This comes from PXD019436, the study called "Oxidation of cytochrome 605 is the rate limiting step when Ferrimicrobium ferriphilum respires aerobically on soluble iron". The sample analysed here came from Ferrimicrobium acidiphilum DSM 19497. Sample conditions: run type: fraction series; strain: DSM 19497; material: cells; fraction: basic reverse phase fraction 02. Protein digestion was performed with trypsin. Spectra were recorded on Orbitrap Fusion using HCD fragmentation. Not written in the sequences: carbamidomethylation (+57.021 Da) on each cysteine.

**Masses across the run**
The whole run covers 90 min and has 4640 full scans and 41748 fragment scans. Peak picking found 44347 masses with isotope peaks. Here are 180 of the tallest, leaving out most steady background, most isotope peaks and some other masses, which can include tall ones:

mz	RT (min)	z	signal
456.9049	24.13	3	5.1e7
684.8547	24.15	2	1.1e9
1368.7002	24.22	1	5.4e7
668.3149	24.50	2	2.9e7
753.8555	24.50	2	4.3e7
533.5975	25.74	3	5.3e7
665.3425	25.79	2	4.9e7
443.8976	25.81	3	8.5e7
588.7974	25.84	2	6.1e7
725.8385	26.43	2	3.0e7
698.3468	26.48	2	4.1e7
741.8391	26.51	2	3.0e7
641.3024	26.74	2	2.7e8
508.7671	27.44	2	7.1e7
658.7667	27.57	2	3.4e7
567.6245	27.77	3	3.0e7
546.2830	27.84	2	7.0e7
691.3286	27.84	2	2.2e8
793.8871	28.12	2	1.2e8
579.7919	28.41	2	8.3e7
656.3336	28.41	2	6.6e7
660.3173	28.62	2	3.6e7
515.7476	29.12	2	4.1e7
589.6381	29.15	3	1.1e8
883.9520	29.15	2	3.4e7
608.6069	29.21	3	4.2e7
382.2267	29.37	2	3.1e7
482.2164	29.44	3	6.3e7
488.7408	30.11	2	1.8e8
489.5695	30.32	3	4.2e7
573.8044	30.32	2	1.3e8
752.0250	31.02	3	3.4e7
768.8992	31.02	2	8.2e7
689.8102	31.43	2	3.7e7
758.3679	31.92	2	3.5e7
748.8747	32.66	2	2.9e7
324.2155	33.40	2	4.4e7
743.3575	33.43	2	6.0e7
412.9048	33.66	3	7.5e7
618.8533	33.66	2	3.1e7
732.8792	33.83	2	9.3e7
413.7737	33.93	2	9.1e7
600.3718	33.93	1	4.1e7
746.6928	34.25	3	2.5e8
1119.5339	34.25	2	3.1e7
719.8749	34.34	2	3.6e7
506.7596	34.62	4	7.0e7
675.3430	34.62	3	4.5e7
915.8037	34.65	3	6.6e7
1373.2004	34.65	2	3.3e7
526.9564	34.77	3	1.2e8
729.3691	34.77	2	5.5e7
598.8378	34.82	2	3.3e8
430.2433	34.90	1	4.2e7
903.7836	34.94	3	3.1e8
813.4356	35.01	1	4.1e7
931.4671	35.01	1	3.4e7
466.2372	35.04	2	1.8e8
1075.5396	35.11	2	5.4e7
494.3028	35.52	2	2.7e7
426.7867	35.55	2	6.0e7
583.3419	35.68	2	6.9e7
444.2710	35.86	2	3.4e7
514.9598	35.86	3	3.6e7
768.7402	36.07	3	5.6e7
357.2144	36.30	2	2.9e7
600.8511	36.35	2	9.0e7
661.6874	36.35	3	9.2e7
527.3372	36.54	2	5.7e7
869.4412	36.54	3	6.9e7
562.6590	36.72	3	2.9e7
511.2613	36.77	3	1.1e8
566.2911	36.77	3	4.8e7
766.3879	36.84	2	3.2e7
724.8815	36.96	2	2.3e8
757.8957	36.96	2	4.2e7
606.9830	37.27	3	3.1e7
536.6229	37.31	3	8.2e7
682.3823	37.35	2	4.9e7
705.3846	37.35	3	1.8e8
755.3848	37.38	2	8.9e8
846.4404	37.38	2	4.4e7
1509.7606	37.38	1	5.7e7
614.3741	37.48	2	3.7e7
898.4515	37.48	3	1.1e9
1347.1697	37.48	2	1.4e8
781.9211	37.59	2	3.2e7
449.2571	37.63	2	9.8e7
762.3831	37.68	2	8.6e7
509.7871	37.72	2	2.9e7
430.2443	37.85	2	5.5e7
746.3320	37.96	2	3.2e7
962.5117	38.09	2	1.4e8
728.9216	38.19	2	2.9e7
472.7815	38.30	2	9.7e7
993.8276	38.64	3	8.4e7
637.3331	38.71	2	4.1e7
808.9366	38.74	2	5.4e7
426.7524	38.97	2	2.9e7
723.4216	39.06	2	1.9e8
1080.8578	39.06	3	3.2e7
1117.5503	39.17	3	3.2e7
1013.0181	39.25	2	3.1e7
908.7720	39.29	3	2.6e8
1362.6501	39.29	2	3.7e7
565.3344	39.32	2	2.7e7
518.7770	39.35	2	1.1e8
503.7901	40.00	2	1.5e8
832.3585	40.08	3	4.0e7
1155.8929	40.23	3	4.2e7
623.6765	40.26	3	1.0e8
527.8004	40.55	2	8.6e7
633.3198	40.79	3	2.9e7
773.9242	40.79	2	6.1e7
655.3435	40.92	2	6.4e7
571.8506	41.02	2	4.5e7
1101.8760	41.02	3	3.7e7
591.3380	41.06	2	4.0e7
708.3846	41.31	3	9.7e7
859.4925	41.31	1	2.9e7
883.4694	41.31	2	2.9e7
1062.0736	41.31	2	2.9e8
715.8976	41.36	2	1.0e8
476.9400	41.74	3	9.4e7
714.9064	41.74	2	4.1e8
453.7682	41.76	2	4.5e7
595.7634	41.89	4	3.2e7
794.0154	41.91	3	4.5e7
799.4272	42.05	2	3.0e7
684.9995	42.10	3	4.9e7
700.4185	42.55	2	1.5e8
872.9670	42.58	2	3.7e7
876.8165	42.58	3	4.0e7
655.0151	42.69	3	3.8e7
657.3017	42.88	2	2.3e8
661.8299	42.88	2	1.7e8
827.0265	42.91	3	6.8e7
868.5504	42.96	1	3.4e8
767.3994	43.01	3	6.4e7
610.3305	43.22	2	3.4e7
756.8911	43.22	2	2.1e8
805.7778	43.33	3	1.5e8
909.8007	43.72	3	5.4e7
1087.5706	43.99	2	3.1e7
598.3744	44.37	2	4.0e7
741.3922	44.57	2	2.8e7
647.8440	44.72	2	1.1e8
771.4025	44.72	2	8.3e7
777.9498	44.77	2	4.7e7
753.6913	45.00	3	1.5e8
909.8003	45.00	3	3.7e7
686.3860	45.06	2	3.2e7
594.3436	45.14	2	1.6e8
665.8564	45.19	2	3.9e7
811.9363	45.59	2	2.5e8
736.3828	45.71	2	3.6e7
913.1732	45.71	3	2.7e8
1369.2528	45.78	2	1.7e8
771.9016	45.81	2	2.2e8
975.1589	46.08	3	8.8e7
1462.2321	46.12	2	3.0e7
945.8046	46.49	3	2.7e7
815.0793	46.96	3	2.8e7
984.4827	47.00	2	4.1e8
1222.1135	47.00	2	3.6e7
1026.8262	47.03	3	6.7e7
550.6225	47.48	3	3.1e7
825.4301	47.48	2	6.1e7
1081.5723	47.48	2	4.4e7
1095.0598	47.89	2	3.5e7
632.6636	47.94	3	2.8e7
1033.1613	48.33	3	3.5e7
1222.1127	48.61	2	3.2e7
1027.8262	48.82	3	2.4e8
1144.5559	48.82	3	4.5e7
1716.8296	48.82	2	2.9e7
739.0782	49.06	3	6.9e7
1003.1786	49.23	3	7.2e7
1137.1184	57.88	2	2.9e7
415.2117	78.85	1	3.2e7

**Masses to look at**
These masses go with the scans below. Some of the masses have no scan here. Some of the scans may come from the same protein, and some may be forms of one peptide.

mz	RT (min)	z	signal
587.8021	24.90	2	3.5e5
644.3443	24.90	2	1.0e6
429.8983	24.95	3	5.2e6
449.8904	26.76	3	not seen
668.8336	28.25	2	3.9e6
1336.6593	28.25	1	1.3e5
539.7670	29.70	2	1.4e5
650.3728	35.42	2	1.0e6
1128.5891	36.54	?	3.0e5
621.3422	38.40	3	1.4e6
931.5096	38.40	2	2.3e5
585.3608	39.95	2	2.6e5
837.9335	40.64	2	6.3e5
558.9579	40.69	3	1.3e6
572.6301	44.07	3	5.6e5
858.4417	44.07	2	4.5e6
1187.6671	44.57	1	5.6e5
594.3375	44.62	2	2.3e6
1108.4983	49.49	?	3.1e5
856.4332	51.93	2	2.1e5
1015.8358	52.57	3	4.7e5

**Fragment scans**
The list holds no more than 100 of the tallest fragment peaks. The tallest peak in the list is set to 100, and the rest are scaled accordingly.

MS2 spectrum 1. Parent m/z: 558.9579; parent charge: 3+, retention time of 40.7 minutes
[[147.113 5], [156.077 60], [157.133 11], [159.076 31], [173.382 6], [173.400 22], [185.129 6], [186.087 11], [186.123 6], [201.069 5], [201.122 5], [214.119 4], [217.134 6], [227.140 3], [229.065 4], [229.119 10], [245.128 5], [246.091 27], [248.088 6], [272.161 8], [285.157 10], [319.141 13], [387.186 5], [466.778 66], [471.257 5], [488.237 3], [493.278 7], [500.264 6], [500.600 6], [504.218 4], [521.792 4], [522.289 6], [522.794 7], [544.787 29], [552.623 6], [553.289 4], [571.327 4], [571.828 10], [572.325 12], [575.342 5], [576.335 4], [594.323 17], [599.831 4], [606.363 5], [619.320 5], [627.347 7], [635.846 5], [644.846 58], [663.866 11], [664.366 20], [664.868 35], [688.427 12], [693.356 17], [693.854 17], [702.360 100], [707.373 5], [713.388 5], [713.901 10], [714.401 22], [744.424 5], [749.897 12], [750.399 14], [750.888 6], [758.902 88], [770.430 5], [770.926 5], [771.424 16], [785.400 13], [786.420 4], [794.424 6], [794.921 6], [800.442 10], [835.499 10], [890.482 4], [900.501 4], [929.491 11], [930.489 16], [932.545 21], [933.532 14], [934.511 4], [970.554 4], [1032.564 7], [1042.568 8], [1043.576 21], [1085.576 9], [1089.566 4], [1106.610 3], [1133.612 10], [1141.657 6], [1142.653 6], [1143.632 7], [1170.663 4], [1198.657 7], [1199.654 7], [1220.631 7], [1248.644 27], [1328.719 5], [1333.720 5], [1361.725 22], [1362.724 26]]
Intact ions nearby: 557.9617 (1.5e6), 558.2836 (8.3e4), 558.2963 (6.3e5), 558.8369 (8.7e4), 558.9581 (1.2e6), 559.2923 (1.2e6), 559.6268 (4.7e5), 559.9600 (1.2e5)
Hits: {"SALDTVFRPLANAYH": 0.99}
From: Cell shape-determining protein MreC (mreC, A0A0D8FXX3)
Assigned peaks:
156.077: y1
159.076: b2
272.161: b3
319.141: y2
387.186: b4
471.257: y8 2+
488.237: b5
504.218: y4
544.787: y9 2+
553.289: p-NH3 3+
594.323: y10 2+
635.846: y11-H2O 2+
644.846: y11 2+
693.356: y12-H2O 2+
693.854: y12-NH3 2+
702.360: y12 2+
749.897: y13-H2O 2+
750.399: y13-NH3 2+
758.902: y13 2+
785.400: y7
794.424: y14 2+
794.921: y14 2+ 13C
890.482: b8

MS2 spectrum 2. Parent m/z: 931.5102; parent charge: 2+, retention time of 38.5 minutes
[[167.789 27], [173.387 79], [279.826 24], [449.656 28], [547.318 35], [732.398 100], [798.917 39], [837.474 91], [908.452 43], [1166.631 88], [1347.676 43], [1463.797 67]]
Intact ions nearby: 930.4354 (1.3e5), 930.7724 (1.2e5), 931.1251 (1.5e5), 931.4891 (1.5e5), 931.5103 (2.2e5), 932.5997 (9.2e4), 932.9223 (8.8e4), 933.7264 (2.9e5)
Hits: {"STPLPSLPSQLGHTLTGR": 0.60, "another sequence or form": 0.40}
From: Protease 2 (ptrB, A0A0D8FYJ7), if the peptide is right
Assigned peaks:
547.318: y5
732.398: y14 2+
837.474: y16 2+
1166.631: y11
1463.797: y14

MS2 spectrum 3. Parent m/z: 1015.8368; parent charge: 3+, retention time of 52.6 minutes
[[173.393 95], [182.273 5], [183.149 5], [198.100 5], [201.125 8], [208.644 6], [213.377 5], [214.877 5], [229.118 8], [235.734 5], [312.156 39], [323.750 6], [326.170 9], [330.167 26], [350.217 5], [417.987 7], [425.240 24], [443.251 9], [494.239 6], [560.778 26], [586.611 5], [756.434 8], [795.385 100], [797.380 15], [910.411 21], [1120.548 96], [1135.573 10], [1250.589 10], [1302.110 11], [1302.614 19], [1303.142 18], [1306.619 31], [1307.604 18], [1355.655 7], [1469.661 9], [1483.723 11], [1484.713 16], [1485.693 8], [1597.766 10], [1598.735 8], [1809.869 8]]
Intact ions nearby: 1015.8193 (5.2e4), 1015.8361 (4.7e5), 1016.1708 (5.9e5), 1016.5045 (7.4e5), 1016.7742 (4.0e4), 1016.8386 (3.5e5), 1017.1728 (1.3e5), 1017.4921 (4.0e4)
Hits: {"DLTLPAPTLLYSYGAYGEPIDPGFSTMR": 0.90}
From: Protease 2 (ptrB, A0A0D8FYJ7)
Assigned peaks:
201.125: a2
229.118: b2
312.156: b3-H2O
326.170: PID internal
330.167: b3
425.240: b4-H2O
443.251: b4
494.239: y4
560.778: y10 2+
795.385: y7
910.411: y8
1120.548: y10
1306.619: y12
1469.661: y13

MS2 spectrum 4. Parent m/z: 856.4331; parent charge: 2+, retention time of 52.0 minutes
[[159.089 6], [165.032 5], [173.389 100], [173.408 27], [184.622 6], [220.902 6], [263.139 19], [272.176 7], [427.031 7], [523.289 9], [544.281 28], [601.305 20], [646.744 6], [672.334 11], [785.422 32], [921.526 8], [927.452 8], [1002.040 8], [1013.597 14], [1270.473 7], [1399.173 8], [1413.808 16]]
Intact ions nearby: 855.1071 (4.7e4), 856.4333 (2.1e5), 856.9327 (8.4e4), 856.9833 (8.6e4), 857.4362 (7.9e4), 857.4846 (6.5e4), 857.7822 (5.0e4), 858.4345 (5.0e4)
Hits: {"YADSYTLILAGPPSPF": 0.90}
From: Cysteine-rich secretory protein family protein (FEAC_13360, A0A0D8FV72)
Assigned peaks:
263.139: y2
544.281: y5
601.305: y6
672.334: y7
785.422: y8
927.452: b8

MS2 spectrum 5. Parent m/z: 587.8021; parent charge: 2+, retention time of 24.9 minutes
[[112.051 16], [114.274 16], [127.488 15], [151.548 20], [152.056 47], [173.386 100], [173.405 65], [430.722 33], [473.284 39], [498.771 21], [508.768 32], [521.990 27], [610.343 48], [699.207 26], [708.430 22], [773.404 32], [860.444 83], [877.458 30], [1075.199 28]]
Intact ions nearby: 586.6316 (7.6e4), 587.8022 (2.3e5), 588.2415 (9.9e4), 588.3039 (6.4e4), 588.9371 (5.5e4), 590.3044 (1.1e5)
Hits: {"TGGVSYHAVAGR": 0.90}
From: DUF1634 domain-containing protein (FEAC_19260, A0A0D8FT74)
Assigned peaks:
430.722: y8 2+
473.284: y5
508.768: y10 2+
610.343: y6
773.404: y7
860.444: y8

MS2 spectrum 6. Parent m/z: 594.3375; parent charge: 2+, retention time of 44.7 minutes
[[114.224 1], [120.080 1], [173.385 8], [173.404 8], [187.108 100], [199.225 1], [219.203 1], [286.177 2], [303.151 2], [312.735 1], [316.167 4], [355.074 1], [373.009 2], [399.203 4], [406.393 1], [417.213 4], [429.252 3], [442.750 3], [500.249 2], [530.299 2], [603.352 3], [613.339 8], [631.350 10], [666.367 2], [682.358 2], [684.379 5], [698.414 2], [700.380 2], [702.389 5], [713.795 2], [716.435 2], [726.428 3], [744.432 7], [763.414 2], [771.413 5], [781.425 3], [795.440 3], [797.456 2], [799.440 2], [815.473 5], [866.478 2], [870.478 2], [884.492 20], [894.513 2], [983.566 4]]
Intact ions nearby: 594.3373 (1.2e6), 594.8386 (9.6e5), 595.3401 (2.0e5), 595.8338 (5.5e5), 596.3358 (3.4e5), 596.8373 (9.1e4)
Hits: {"LPFATTLASVPA": 0.99}
From: Cell shape-determining protein MreC (mreC, A0A0D8FXX3)
Assigned peaks:
120.080: immonium F
187.108: y2
286.177: y3
316.167: PFA internal
417.213: PFAT internal
429.252: b4
530.299: b5
603.352: a6
613.339: b6-H2O
631.350: b6
716.435: a7
726.428: b7-H2O
744.432: b7
797.456: b8-H2O
815.473: b8
884.492: b9-H2O
983.566: b10-H2O

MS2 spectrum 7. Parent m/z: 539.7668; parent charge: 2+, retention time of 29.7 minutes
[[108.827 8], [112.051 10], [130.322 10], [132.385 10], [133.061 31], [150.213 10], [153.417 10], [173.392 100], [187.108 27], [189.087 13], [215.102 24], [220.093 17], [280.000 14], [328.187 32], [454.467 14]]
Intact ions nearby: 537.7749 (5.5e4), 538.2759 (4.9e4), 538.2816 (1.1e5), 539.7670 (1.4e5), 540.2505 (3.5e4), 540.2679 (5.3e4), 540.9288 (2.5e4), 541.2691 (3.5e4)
Hits: {"DVILETSTSN": 0.75, "another sequence or form": 0.25}
From: Cysteine-rich secretory protein family protein (FEAC_13360, A0A0D8FV72), if the peptide is right
Assigned peaks:
133.061: y1
187.108: a2
215.102: b2
220.093: y2
328.187: b3

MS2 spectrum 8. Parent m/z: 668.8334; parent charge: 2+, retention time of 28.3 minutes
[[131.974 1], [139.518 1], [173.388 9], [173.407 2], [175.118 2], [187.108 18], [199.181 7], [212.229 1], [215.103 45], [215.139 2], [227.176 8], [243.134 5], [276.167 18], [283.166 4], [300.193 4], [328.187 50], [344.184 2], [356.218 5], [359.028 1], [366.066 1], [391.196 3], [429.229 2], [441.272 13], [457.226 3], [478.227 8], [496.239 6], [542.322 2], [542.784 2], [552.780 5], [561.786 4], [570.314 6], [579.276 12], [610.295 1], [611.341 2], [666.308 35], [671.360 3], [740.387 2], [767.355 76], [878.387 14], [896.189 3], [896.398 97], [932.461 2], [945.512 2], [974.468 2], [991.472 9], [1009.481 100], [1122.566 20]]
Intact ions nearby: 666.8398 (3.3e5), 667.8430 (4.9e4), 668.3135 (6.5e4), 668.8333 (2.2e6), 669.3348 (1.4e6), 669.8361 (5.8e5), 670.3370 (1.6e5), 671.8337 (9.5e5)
Hits: {"DVILETSTSN[Deamidated]TR": 0.99}
From: Cysteine-rich secretory protein family protein (FEAC_13360, A0A0D8FV72)
Assigned peaks:
175.118: y1
187.108: a2
199.181: IL-CO internal
215.103: b2
215.139: LE-CO internal
227.176: IL internal
243.134: LE internal
276.167: y2
300.193: a3
328.187: b3
344.184: LET internal
356.218: ILE internal
391.196: y3
441.272: b4
478.227: y4
496.239: y9-H2O 2+
542.322: a5
552.780: y10-H2O 2+
561.786: y10 2+
570.314: b5
579.276: y5
666.308: y6
671.360: b6
740.387: b7-H2O
767.355: y7
878.387: y8-H2O
896.398: y8
991.472: y9-H2O
1009.481: y9
1122.566: y10

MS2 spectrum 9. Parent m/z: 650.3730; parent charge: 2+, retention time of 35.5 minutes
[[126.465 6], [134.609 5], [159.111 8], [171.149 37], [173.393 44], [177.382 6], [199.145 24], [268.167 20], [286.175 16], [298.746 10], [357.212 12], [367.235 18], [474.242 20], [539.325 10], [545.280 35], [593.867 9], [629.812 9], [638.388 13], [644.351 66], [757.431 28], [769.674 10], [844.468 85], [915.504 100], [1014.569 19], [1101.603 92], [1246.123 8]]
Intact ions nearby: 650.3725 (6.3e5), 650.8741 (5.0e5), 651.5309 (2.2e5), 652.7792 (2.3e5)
Hits: {"VVSVASLVANQGR": 0.99}
From: 3-oxoacyl-[acyl-carrier-protein] reductase FabG (fabG5, A0A0D8FTR4)
Assigned peaks:
171.149: a2
199.145: b2
268.167: b3-H2O
286.175: b3
357.212: VSVA internal
367.235: b4-H2O
474.242: y4
545.280: y5
638.388: b7-H2O
644.351: y6
757.431: y7
844.468: y8
915.504: y9
1014.569: y10
1101.603: y11

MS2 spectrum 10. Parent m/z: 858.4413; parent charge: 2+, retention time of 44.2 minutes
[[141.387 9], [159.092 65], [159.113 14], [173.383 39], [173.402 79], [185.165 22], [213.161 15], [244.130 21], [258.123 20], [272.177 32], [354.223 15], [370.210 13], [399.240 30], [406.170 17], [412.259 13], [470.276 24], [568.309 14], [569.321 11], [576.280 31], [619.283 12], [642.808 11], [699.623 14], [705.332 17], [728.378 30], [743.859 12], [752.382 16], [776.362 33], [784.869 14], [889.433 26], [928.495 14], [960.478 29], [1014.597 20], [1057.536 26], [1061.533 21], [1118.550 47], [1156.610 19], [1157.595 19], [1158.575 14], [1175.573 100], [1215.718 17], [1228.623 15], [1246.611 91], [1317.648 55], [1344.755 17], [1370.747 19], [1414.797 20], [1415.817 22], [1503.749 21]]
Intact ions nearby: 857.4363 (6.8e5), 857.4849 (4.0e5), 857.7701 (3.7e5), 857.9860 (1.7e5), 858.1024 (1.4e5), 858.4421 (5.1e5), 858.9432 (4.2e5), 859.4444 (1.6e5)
Hits: {"VLWAAGGTAIAEGISHY": 0.99}
From: Undecaprenyl-diphosphatase BcrC (bcrC, A0A0D8FUM3)
Assigned peaks:
159.092: immonium W
185.165: a2
213.161: b2
258.123: WA internal
399.240: b3
406.170: y3
470.276: b4
576.280: y5
705.332: y6
776.362: y7
889.433: y8
960.478: y9
1061.533: y10
1118.550: y11
1175.573: y12
1246.611: y13
1317.648: y14
1503.749: y15

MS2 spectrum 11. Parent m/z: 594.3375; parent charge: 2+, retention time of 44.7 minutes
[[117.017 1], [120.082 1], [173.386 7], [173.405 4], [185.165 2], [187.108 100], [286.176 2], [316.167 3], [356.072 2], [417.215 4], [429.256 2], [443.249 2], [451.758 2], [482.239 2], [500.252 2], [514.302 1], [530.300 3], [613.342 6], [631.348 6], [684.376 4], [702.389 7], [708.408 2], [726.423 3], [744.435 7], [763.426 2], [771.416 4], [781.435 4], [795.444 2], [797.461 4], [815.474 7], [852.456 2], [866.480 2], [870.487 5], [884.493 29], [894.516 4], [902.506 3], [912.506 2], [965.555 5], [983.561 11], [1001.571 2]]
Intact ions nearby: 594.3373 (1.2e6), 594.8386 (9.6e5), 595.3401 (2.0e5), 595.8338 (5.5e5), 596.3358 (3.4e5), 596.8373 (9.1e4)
The same precursor as scan 6 and at about the same time. The peaks in common include that scan's b4, b5, b6, b7, b8, y2 and y3.
Hits: {"LPFATTLASVPA": 0.99}
From: Cell shape-determining protein MreC (mreC, A0A0D8FXX3)
Assigned peaks:
120.082: immonium F
187.108: y2
286.176: y3
316.167: PFA internal
417.215: PFAT internal
429.256: b4
530.300: b5
613.342: b6-H2O
631.348: b6
726.423: b7-H2O
744.435: b7
797.461: b8-H2O
815.474: b8
884.493: b9-H2O
902.506: b9
983.561: b10-H2O
1001.571: b10

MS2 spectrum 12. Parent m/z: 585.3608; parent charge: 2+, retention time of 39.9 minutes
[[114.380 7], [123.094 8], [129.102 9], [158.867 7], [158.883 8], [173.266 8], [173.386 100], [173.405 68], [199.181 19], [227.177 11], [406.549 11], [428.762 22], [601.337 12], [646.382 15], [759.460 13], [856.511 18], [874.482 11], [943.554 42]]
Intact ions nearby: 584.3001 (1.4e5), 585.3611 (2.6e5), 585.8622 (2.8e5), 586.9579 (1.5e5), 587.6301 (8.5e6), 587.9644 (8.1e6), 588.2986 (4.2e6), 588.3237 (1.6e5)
Hits: {"LLSPLTN[Deamidated]VALK": 0.85, "another sequence or form": 0.15}
From: Protease 2 (ptrB, A0A0D8FYJ7)
Assigned peaks:
129.102: y1-H2O
199.181: a2
227.177: b2
428.762: y8 2+
646.382: y6
759.460: y7
856.511: y8
943.554: y9

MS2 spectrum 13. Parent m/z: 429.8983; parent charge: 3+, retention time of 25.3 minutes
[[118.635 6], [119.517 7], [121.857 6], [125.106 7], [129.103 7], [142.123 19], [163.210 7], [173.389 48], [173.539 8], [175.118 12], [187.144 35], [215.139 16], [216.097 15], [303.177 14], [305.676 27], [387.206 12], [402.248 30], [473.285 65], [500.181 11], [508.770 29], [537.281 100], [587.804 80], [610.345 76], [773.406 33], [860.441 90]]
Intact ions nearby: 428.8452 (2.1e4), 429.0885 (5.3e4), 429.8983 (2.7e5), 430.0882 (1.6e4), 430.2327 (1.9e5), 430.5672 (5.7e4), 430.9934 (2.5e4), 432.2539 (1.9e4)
Against scan 5, this peptide measures about 113.08 Da heavier. Recurring here: that scan's y5, y6, y7, y8 and y10 2+.
Hits: {"ITGGVSYHAVAGR": 0.99}
From: DUF1634 domain-containing protein (FEAC_19260, A0A0D8FT74)
Assigned peaks:
175.118: y1
187.144: a2
215.139: b2
216.097: TGG internal
303.177: y3
305.676: y6 2+
387.206: y7 2+
402.248: y4
473.285: y5
508.770: y10 2+
537.281: y11 2+
587.804: y12 2+
610.345: y6
773.406: y7
860.441: y8

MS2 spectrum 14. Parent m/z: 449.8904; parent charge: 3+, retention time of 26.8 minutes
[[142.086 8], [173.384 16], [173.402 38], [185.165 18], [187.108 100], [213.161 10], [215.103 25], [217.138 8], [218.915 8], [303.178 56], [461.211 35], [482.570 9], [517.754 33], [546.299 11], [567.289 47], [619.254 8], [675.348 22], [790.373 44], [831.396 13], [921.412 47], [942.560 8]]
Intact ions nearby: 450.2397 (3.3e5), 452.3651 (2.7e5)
Hits: {"DVVLMDEKDQR": 0.99}
From: Protease 2 (ptrB, A0A0D8FYJ7)
Assigned peaks:
185.165: VL-CO internal
187.108: a2
213.161: VL internal
215.103: b2
303.178: y2
461.211: y7 2+
517.754: y8 2+
546.299: y4
567.289: y9 2+
675.348: y5
790.373: y6
921.412: y7

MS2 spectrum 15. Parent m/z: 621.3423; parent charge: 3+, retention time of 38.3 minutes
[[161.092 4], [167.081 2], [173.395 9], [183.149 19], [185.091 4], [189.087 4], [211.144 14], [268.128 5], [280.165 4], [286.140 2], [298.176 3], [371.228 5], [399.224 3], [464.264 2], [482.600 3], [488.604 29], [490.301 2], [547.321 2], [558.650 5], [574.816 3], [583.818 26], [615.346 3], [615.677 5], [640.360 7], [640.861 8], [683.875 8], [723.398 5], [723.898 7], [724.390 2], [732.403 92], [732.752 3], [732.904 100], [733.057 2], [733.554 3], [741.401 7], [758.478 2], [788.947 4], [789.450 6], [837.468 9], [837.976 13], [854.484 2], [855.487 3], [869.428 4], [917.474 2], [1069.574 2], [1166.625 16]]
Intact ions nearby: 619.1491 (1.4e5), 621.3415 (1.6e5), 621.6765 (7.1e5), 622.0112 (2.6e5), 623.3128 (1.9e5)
Hits: {"STPLPSLPSQLGHTLTGR": 0.99}
From: Protease 2 (ptrB, A0A0D8FYJ7)
Assigned peaks:
161.092: a2
167.081: PS-H2O internal
183.149: PL-CO internal
185.091: PS internal
189.087: b2
211.144: PL internal
268.128: b3-H2O
280.165: LPS-H2O internal
286.140: b3
298.176: LPS internal
371.228: a4
399.224: b4
547.321: y5
558.650: y16 3+
574.816: y11-H2O 2+
583.818: y11 2+
640.360: y12 2+
640.861: y12 2+ 13C
683.875: y13 2+
732.403: y14 2+
732.904: y14 2+ 13C
741.401: y7
788.947: y15 2+
789.450: y15 2+ 13C
837.468: y16 2+
837.976: y16 2+ 13C
854.484: y8
1069.574: y10
1166.625: y11

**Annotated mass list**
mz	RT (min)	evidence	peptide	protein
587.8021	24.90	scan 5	TGGVSYHAVAGR	DUF1634 domain-containing protein (A0A0D8FT74)
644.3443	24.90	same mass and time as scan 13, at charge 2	ITGGVSYHAVAGR	DUF1634 domain-containing protein (A0A0D8FT74)
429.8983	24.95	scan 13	ITGGVSYHAVAGR	DUF1634 domain-containing protein (A0A0D8FT74)
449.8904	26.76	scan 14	DVVLMDEKDQR	ptrB
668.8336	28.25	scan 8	DVILETSTSN[Deamidated]TR	Cysteine-rich secretory protein family protein (A0A0D8FV72)
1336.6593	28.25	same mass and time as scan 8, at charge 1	DVILETSTSN[Deamidated]TR	Cysteine-rich secretory protein family protein (A0A0D8FV72)
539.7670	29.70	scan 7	DVILETSTSN (uncertain)	Cysteine-rich secretory protein family protein (A0A0D8FV72), if the peptide is right
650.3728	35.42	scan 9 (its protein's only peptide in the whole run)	VVSVASLVANQGR	fabG5 (rests on one peptide)
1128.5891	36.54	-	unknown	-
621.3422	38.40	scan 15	STPLPSLPSQLGHTLTGR	ptrB
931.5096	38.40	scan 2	STPLPSLPSQLGHTLTGR (uncertain)	ptrB, if the peptide is right
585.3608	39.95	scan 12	LLSPLTN[Deamidated]VALK	ptrB
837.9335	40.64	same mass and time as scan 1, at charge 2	SALDTVFRPLANAYH	mreC
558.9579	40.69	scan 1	SALDTVFRPLANAYH	mreC
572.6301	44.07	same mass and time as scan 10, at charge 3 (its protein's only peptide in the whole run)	VLWAAGGTAIAEGISHY	bcrC (rests on one peptide)
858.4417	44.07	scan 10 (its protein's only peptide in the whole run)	VLWAAGGTAIAEGISHY	bcrC (rests on one peptide)
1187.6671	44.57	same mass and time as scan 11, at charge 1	LPFATTLASVPA	mreC
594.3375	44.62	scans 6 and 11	LPFATTLASVPA	mreC
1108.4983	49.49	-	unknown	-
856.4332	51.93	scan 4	YADSYTLILAGPPSPF	Cysteine-rich secretory protein family protein (A0A0D8FV72)
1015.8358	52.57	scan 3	DLTLPAPTLLYSYGAYGEPIDPGFSTMR	ptrB

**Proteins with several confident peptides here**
- Scans 1, 6 and 11: 2 peptides of Cell shape-determining protein MreC (mreC, A0A0D8FXX3). These scans cover residues 50-64 and 109-120 of its 277 residues.
- Scans 3, 12, 14 and 15: 4 peptides of Protease 2 (ptrB, A0A0D8FYJ7). These scans cover residues 38-55, 248-258, 476-503 and 671-681 of its 718 residues. Scan 2 may belong here too.
- Scans 4 and 8: 2 peptides of Cysteine-rich secretory protein family protein (FEAC_13360, A0A0D8FV72). These scans cover residues 191-202 and 219-234 of its 282 residues. Scan 7 may belong here too.
- Scans 5 and 13: 2 peptides of DUF1634 domain-containing protein (FEAC_19260, A0A0D8FT74). These scans cover residues 57-69 of its 146 residues.